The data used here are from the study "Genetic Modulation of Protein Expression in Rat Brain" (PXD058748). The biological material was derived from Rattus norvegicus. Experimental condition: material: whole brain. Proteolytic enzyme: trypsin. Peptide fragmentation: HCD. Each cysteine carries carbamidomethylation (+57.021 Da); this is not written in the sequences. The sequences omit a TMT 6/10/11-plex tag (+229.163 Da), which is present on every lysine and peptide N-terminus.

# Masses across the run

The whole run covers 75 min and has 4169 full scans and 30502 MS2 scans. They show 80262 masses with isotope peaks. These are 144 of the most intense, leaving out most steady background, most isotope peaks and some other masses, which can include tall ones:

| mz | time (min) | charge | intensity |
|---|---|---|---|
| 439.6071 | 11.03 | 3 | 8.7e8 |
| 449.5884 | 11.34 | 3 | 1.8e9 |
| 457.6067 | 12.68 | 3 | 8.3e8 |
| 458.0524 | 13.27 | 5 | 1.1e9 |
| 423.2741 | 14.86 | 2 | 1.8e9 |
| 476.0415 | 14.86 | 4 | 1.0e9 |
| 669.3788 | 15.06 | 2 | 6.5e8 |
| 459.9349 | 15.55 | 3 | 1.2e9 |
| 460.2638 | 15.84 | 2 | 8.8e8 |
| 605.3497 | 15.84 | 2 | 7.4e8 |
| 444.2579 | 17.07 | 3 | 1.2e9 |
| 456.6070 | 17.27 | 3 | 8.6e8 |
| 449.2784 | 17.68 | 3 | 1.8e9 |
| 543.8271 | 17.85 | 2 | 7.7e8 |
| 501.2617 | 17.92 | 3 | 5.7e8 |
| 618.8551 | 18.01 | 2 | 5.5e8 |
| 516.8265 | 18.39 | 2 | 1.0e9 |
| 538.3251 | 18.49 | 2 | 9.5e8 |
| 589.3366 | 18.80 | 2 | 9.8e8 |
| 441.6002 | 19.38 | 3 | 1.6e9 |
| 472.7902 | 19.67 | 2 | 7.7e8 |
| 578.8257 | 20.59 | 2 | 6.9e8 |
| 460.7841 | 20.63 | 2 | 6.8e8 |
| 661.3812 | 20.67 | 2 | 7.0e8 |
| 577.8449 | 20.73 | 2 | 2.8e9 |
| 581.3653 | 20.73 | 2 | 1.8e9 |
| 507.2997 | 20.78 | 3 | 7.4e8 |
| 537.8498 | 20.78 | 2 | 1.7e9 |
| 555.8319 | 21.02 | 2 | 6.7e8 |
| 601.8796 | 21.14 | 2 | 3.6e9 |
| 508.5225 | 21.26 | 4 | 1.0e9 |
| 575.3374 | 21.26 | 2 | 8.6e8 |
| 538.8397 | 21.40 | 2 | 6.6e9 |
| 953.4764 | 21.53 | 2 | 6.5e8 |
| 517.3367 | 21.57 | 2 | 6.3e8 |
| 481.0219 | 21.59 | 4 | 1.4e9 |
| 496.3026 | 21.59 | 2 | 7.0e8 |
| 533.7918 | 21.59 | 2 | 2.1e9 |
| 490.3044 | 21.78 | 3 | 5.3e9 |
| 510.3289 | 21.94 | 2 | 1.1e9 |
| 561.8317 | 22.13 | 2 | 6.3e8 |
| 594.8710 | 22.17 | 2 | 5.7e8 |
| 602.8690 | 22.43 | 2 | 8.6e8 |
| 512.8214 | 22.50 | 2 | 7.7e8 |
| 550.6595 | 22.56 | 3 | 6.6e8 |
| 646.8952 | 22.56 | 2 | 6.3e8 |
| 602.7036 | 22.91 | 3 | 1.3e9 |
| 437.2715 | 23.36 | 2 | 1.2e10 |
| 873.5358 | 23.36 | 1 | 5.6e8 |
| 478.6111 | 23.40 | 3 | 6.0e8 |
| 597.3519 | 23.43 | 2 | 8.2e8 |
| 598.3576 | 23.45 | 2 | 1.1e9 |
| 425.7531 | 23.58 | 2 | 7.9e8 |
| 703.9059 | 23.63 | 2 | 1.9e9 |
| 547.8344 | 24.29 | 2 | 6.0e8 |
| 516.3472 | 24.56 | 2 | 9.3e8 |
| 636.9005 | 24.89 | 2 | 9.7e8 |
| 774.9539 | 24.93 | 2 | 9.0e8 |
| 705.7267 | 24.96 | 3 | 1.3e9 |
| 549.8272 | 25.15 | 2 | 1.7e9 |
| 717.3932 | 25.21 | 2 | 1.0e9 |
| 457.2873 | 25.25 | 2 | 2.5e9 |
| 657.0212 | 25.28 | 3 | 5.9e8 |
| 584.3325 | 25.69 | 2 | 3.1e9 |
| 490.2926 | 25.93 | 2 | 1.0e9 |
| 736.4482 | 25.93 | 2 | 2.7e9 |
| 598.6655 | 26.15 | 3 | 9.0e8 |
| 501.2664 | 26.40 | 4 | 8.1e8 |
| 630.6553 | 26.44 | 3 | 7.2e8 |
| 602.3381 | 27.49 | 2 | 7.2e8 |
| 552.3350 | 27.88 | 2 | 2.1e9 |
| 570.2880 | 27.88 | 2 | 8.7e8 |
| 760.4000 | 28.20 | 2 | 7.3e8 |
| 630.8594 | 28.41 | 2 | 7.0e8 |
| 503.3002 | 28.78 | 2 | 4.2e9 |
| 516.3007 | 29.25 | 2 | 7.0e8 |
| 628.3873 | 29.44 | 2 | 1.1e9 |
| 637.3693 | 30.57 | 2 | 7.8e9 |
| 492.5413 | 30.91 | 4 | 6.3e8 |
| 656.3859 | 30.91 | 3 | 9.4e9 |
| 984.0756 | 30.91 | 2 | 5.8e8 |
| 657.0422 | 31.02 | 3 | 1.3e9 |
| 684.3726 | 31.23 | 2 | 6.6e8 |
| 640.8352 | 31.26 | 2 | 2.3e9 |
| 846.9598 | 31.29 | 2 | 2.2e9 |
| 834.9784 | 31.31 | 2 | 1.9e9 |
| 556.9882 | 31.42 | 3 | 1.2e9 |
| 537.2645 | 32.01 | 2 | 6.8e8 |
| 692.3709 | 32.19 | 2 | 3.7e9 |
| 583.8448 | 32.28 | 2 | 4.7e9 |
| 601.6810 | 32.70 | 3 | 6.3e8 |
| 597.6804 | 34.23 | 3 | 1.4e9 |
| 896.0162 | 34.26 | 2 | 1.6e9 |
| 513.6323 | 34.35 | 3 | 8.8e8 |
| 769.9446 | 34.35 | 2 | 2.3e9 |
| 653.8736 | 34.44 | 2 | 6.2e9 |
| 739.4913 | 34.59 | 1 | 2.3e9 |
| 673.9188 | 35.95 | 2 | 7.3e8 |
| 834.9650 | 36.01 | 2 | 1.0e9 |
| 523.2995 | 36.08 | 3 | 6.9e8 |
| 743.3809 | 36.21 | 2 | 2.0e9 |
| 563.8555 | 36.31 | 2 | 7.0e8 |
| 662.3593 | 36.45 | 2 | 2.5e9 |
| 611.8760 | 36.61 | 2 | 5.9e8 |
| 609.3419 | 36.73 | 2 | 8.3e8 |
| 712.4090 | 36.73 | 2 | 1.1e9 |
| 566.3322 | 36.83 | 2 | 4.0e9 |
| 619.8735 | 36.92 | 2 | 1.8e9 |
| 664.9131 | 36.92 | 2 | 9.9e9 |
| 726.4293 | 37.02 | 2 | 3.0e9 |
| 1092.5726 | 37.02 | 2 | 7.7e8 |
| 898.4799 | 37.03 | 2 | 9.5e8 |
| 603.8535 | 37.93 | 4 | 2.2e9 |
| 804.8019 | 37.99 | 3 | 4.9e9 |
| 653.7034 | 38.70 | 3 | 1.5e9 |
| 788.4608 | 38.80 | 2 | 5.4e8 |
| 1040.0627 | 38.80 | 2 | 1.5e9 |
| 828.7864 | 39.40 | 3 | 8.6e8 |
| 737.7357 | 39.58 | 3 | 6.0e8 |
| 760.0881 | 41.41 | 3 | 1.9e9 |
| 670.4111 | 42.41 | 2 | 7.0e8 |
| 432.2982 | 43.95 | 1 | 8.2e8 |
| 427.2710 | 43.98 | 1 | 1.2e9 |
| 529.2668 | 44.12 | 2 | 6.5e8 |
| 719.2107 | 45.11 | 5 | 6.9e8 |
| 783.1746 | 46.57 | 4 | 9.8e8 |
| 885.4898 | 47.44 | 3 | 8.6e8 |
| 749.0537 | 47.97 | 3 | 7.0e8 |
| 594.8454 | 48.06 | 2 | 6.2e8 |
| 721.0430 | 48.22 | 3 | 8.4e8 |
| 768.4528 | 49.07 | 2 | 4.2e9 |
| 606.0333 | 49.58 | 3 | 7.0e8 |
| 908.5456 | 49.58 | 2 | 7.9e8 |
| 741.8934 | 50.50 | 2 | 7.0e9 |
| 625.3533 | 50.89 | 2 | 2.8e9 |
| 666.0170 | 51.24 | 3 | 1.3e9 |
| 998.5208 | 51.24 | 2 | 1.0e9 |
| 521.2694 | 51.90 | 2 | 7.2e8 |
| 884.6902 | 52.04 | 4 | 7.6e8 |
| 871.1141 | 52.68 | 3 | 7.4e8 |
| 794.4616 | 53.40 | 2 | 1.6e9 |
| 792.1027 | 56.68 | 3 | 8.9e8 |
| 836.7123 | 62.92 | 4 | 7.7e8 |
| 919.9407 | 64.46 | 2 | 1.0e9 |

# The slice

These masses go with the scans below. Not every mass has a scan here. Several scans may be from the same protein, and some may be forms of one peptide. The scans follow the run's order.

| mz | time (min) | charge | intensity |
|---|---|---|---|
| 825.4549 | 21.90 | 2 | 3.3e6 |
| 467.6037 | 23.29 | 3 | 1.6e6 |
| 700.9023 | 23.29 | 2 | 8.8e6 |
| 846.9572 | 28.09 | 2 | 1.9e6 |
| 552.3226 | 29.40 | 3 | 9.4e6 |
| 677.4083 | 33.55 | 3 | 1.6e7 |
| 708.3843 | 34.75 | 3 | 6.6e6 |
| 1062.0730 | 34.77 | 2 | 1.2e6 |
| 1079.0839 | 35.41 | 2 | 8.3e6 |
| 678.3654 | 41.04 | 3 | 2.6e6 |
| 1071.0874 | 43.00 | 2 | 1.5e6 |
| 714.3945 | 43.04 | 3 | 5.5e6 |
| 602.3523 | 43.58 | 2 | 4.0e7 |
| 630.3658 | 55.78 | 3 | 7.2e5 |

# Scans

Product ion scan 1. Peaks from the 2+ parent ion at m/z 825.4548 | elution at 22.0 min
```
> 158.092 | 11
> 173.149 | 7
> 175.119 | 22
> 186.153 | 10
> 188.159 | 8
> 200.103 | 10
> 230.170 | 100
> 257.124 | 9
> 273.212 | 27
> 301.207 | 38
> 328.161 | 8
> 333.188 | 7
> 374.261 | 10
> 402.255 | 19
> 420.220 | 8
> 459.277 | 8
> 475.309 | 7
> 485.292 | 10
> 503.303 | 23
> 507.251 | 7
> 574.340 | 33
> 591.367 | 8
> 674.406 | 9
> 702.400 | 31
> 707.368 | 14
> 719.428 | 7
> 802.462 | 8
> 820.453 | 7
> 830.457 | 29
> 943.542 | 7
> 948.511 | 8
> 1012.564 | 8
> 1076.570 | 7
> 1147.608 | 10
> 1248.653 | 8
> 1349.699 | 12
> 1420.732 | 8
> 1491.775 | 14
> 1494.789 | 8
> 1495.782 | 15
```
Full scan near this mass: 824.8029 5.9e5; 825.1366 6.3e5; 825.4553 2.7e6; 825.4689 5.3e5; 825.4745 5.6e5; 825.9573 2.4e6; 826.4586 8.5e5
Peak assignments:
y1 175.119
y3 333.188
y4 420.220
y5 507.251
y7 707.368
y8 820.453
y9 948.511
y10 1076.570
y11 1147.608
y12 1248.653
y13 1349.699
b1 301.207
b2 402.255
b3 503.303
b4 574.340
b5 702.400
b6 830.457
b7 943.542
y1-NH3 158.092
b3-H2O 485.292
b8-H2O 1012.564
a1 273.212
a2 374.261
a3 475.309
a5 674.406
a6 802.462
AQ internal 200.103
QQ internal 257.124
AQQ internal 328.161
whole tag 230.170
Best hit: ATTAQQISLSSGTR (99%)
From: Splicing factor, arginine/serine-rich 14 (Predicted) (Sugp2, A6KA71)

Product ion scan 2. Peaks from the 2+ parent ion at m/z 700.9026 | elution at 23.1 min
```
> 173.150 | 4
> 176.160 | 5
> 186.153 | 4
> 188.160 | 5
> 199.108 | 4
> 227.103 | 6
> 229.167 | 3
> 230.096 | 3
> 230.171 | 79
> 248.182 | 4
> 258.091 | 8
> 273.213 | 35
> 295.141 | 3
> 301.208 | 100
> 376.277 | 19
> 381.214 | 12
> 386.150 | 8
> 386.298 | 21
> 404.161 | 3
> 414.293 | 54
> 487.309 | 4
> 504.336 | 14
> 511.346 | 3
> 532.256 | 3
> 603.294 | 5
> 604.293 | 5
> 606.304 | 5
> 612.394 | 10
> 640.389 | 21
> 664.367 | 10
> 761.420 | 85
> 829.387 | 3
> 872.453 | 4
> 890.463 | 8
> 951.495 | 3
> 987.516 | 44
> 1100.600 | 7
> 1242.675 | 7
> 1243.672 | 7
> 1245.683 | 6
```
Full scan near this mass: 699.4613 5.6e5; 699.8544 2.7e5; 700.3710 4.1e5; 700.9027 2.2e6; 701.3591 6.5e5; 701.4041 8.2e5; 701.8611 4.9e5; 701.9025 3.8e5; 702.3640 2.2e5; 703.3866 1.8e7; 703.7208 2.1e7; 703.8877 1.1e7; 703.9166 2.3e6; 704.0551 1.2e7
Peak assignments:
y1 376.277
y2 504.336
y3 664.367
y4 761.420
y4²⁺ 381.214
y5 890.463
y6 987.516
y7 1100.600
b1 301.208
b2 414.293
b3 511.346
b4 640.389
y2-NH3 487.309
y5-H2O 872.453
a1 273.213
a2 386.298
a4 612.394
PE-CO internal 199.108
PE internal 227.103
PC-CO internal 230.096
PC internal 258.091
PCQ internal 386.150
whole tag 230.171
Best hit: ALPEPCQK (99%)
From: NAC alpha domain containing (Nacad, A0ABK0L8A8)

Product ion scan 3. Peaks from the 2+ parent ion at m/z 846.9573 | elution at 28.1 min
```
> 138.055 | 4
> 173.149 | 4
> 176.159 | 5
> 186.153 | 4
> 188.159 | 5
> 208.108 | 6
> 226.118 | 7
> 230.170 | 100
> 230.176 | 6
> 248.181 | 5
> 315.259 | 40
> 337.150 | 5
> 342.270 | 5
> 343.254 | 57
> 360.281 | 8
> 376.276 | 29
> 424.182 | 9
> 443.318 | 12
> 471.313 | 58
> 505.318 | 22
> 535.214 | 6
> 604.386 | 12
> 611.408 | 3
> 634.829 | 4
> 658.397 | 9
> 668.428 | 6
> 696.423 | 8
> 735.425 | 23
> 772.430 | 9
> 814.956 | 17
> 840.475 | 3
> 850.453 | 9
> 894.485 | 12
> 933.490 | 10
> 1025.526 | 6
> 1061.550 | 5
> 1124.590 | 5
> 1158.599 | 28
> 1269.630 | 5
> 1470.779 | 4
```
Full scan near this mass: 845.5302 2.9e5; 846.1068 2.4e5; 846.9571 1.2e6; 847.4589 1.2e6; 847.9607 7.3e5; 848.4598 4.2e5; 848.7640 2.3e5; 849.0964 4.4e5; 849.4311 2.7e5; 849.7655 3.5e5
Peak assignments:
y1 376.276
y2 505.318
y3 604.386
y4 735.425
y5 850.453
b1 343.254
b2 471.313
b4 696.423
y6-CH4SO 933.490
y7-CH4SO 1061.550
y8-CH4SO 1158.599
b6-CH4SO 894.485
b7-CH4SO 1025.526
b8-CH4SO 1124.590
a1 315.259
a2 443.318
a4 668.428
prec-CH4SO²⁺ 814.956
QP internal 226.118
whole tag 230.170
Best hit: IQPQM[Oxidation]DMVEK (99%)
From: protein-ribulosamine 3-kinase (Fn3krp, F7F739)

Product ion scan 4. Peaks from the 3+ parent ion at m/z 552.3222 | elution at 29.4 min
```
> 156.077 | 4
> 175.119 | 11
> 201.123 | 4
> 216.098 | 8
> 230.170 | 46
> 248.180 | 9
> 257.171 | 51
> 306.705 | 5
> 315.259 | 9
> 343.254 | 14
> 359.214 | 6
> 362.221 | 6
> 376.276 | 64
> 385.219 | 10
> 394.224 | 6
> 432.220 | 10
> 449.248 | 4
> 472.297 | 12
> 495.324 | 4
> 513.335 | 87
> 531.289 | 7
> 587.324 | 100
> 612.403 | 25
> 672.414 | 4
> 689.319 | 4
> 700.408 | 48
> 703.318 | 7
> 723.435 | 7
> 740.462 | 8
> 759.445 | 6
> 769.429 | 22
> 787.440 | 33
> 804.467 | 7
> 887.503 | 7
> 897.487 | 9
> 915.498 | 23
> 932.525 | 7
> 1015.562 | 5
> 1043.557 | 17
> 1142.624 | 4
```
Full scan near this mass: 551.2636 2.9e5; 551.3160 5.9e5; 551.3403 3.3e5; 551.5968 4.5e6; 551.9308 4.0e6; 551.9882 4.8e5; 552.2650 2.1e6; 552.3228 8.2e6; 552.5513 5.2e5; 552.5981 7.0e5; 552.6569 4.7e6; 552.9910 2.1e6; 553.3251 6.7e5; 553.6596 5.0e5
Peak assignments:
y1 376.276
y2 513.335
y2²⁺ 257.171
y3 612.403
y3²⁺ 306.705
y4 740.462
b1 343.254
b2 472.297
b3 587.324
b4 700.408
b5 787.440
b6 915.498
b7 1043.557
b8 1142.624
y2-H2O 495.324
y4-NH3 723.435
y4-NH3²⁺ 362.221
b5-H2O 769.429
b6-H2O 897.487
a1 315.259
a4 672.414
a5 759.445
a6 887.503
a7 1015.562
LS internal 201.123
SQ internal 216.098
whole tag 230.170
Best hit: IEDLSQQVHK (99%)
From: NAC alpha domain containing (Nacad, A0ABK0L8A8)

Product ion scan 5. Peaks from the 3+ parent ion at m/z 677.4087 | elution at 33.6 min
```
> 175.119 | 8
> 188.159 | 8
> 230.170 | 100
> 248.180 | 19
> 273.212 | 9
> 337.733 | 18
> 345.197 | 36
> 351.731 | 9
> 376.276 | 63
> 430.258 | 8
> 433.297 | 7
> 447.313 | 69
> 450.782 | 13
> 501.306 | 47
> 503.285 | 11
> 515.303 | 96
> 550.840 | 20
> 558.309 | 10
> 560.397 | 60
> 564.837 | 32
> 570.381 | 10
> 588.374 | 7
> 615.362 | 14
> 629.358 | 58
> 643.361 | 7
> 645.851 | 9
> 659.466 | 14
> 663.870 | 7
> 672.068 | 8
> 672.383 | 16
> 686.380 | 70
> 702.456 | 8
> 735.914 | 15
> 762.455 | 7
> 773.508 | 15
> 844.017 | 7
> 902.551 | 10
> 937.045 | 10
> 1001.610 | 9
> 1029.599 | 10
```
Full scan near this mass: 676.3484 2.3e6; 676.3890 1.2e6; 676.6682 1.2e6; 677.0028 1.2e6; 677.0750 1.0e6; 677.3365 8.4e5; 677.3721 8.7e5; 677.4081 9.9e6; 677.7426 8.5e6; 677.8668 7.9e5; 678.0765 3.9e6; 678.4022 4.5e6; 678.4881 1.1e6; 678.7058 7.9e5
Peak assignments:
y1 376.276
y2 447.313
y3 560.397
y4 659.466
y5 773.508
y6 902.551
b1 345.197
b2 702.456
b2²⁺ 351.731
b4²⁺ 450.782
b5 1029.599
b5²⁺ 515.303
b6²⁺ 564.837
b7²⁺ 629.358
b8²⁺ 686.380
b9²⁺ 735.914
a5 1001.610
whole tag 230.170
Best hit: DKPTEVENVLAK (99%)
From: a variant or close relative of 6-phosphofructo-2-kinase/fructose-2,6-bisphosphatase 2 (Pfkfb2, Q9JJH5)

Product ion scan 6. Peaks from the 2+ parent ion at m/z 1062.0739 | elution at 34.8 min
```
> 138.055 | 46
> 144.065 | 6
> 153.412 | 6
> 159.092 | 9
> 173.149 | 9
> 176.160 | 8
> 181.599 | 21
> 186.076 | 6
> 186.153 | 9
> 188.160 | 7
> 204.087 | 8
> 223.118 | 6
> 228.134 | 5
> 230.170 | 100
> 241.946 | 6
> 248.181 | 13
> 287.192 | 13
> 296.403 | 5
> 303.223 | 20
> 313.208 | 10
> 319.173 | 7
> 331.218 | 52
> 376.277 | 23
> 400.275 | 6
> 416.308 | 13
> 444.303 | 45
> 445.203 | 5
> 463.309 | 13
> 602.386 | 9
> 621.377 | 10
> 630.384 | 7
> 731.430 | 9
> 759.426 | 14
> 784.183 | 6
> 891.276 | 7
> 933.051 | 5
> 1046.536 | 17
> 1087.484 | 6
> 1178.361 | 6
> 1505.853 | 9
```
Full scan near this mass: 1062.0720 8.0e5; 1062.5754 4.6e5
Peak assignments:
y1 376.277
y2 463.309
y4 621.377
b1 331.218
b2 444.303
b3 630.384
b4 759.426
b7 1046.536
y5-H2O 731.430
a1 303.223
a2 416.308
a3 602.386
VQ internal 228.134
QTQS internal 445.203
Imm-W 159.092
whole tag 230.170
Best hit: TLWETGEVQTQSASK (99%)
From: Lymphocyte-specific protein 1 (Lsp1, A0A8I5ZYW3)

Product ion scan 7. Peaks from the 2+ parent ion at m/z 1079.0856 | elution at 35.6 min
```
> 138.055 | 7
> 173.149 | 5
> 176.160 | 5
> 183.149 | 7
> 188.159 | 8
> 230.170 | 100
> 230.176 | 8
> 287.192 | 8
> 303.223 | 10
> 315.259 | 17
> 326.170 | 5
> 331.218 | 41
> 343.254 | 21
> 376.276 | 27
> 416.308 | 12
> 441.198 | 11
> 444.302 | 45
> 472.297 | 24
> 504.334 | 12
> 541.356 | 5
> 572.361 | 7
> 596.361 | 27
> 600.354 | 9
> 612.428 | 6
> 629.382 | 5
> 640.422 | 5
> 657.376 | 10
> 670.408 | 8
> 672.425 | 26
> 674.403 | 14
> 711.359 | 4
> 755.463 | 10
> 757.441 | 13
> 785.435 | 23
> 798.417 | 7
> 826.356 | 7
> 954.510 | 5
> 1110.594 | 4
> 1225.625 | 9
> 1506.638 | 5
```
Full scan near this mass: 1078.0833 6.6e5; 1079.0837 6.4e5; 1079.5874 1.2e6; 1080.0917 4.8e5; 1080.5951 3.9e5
Peak assignments:
y1 376.276
y2 504.334
y4 672.425
b1 343.254
b2 472.297
b3 600.354
b4 657.376
b5 785.435
b8 1110.594
b9 1225.625
y5-CH4SO 755.463
a1 315.259
a2 444.302
a3 572.361
a4 629.382
a5 757.441
PID internal 326.170
PIDD internal 441.198
whole tag 230.170
Best hit: LEQGQPIDDLM[Oxidation]PAQK (99%)
From: Creatine kinase B-type (Ckb, P07335)

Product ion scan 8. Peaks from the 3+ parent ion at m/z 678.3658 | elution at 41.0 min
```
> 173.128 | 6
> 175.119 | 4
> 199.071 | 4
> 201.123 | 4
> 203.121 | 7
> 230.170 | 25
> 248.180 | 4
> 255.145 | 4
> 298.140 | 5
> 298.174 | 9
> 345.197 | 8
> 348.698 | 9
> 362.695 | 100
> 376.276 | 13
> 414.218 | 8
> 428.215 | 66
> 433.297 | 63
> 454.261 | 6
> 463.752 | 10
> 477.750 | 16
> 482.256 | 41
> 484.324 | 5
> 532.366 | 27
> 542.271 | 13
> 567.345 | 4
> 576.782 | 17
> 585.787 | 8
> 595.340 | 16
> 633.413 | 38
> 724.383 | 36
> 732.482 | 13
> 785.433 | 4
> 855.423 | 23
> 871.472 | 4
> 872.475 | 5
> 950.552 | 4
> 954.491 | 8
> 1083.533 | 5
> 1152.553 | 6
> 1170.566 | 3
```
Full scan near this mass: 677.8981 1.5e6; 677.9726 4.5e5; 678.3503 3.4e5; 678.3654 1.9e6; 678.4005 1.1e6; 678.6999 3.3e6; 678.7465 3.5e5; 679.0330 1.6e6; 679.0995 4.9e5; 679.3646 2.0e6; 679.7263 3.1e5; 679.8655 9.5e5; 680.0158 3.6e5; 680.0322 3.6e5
Peak assignments:
y1 376.276
y2 433.297
y3 532.366
y4 633.413
y5 732.482
y7 950.552
b1 345.197
b2 482.256
b3 595.340
b3²⁺ 298.174
b4 724.383
b4²⁺ 362.695
b5 855.423
b5²⁺ 428.215
b6 954.491
b6²⁺ 477.750
b7 1083.533
b7²⁺ 542.271
b8 1170.566
b8²⁺ 585.787
b8-H2O 1152.553
b8-H2O²⁺ 576.782
a2 454.261
a3 567.345
VT-CO internal 173.128
VT internal 201.123
whole tag 230.170
Best hit: DHIEMVESMVTVGK (99%)
From: Adenosine 5'-monophosphoramidase HINT3 (Hint3, Q8K3P7)

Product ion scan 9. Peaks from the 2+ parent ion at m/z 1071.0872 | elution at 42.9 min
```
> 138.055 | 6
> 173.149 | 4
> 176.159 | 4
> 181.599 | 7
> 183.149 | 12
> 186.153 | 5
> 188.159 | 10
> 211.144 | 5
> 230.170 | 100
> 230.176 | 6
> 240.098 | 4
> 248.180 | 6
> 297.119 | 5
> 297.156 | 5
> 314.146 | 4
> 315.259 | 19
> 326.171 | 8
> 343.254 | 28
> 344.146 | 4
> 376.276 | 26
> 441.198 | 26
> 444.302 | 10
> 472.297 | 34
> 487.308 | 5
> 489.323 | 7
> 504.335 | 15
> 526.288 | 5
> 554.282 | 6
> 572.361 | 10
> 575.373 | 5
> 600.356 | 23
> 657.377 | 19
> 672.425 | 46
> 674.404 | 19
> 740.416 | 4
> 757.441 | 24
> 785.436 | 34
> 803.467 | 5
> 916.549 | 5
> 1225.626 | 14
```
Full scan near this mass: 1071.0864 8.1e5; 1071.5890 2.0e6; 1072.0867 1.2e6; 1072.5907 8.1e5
Against scan 7, the neutral mass is about 16.00 Da lighter. Recurring here: that scan's b2, b3, b4, b5, b9, y1, y2 and y4.
Peak assignments:
y1 376.276
y2 504.335
y3 575.373
y4 672.425
y5 803.467
y6 916.549
b1 343.254
b2 472.297
b3 600.356
b4 657.377
b5 785.436
b9 1225.626
y2-NH3 487.308
a1 315.259
a2 444.302
a3 572.361
a5 757.441
PI-CO internal 183.149
PI internal 211.144
PAQ internal 297.156
QGQ internal 314.146
PID internal 326.171
IDD internal 344.146
PIDD internal 441.198
PIDDL internal 554.282
whole tag 230.170
Best hit: LEQGQPIDDLMPAQK (99%)
From: Creatine kinase B-type (Ckb, P07335)

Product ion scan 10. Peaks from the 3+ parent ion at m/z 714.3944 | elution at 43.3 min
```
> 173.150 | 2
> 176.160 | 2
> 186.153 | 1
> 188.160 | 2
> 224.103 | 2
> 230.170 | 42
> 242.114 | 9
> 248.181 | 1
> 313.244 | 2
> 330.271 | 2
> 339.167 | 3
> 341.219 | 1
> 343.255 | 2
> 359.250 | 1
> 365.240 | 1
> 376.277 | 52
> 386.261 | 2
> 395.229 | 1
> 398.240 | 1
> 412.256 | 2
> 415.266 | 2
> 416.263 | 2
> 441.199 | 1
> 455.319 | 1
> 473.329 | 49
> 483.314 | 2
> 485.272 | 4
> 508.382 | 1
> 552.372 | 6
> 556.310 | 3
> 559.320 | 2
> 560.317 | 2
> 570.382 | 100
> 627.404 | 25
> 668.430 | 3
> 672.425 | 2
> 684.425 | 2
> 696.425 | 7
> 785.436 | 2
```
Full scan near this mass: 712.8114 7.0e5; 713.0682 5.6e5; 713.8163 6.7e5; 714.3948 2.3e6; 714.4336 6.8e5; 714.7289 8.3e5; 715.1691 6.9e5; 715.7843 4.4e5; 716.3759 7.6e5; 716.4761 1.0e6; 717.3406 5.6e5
Same neutral mass as scan 9, at another charge and at about the same time. Recurring here: scan 9's b1, b5, y1 and y4.
Peak assignments:
y1 376.277
y4 672.425
b1 343.255
b5 785.436
y1-NH3 359.250
whole tag 230.170
Best hit: LEQGQPIDDLMPAQK (90%)
From: Creatine kinase B-type (Ckb, P07335)

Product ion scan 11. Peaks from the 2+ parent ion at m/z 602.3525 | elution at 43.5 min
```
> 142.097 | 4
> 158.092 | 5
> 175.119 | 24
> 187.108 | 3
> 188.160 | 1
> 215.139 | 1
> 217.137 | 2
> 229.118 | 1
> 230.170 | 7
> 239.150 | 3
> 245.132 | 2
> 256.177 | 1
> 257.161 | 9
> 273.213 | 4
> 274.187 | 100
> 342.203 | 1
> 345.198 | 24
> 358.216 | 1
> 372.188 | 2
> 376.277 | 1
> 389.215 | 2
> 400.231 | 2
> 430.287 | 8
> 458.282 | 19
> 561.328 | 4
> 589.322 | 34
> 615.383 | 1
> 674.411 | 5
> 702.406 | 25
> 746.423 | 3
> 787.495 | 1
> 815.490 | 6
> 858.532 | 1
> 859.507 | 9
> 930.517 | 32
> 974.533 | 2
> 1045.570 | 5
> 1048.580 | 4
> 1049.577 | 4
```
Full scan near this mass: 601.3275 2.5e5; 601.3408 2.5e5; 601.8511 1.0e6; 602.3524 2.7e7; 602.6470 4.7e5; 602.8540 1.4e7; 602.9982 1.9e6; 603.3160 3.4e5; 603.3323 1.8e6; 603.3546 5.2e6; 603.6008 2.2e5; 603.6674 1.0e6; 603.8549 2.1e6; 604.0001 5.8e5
Peak assignments:
y1 175.119
y2 274.187
y3 389.215
y5 615.383
y6 746.423
y7 859.507
b1 345.198
b2 458.282
b3 589.322
b4 702.406
b5 815.490
b6 930.517
y1-NH3 158.092
y2-H2O 256.177
y2-NH3 257.161
y3-NH3 372.188
a2 430.287
a3 561.328
a4 674.411
a5 787.495
IM-CO internal 217.137
ID internal 229.118
IM internal 245.132
LID internal 342.203
IML internal 358.216
whole tag 230.170
Best hit: DIMLIDVR (99%)
From: Thiosulfate sulfurtransferase like domain containing 3 (Tstd3, A0ABK0LHM8)

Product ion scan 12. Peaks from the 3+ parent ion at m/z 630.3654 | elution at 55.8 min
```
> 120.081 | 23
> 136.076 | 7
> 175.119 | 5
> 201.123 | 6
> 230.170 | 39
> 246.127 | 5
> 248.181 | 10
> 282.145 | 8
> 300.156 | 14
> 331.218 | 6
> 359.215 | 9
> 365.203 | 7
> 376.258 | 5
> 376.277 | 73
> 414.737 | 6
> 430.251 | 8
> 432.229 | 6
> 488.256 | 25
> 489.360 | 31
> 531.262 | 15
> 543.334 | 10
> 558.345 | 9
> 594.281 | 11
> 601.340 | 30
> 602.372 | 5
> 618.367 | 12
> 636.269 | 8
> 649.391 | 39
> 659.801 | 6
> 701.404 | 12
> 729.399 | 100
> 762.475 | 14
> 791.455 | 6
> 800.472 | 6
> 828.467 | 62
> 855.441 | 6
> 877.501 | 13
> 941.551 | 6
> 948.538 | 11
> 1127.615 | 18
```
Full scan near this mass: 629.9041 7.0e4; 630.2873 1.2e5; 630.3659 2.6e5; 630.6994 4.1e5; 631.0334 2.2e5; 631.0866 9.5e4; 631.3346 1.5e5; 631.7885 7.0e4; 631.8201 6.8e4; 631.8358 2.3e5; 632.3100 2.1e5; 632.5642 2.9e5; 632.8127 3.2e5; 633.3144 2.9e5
Peak assignments:
y1 376.277
y2 489.360
y3 649.391
y4 762.475
y5 877.501
y6 948.538
b1 359.215
b2 488.256
b3 601.340
b4 729.399
b5 828.467
b6 941.551
b8 1127.615
y5-H2O²⁺ 430.251
a1 331.218
a4 701.404
a5 800.472
IAD internal 300.156
whole tag 230.170
Best hit: EELQVIADLCIK (99%)
From: Kynurenine--oxoglutarate transaminase 3 (Kyat3, Q58FK9)

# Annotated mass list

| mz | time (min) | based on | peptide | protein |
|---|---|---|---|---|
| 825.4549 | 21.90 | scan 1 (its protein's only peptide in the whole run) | ATTAQQISLSSGTR | Sugp2 (rests on one peptide) |
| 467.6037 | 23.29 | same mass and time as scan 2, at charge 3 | ALPEPCQK | Nacad |
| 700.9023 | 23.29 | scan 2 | ALPEPCQK | Nacad |
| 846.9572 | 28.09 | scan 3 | IQPQM[Oxidation]DMVEK | Fn3krp |
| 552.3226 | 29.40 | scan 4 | IEDLSQQVHK | Nacad |
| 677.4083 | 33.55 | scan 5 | DKPTEVENVLAK | a variant or close relative of Pfkfb2 |
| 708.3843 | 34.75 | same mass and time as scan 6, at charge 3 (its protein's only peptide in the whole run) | TLWETGEVQTQSASK | Lsp1 (rests on one peptide) |
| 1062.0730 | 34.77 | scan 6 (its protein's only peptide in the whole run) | TLWETGEVQTQSASK | Lsp1 (rests on one peptide) |
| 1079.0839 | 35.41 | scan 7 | LEQGQPIDDLM[Oxidation]PAQK | Ckb |
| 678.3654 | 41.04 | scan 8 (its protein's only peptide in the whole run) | DHIEMVESMVTVGK | Hint3 (rests on one peptide) |
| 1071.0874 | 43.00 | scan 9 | LEQGQPIDDLMPAQK | Ckb |
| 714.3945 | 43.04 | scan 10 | LEQGQPIDDLMPAQK | Ckb |
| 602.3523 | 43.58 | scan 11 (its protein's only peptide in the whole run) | DIMLIDVR | Tstd3 (rests on one peptide) |
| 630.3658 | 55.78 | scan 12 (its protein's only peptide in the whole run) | EELQVIADLCIK | Kyat3 (rests on one peptide) |

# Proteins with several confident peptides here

- Scans 2 and 4: 2 peptides of NAC alpha domain containing (Nacad, A0ABK0L8A8). These scans cover residues 567-574 and 1578-1587 of its 1670 residues.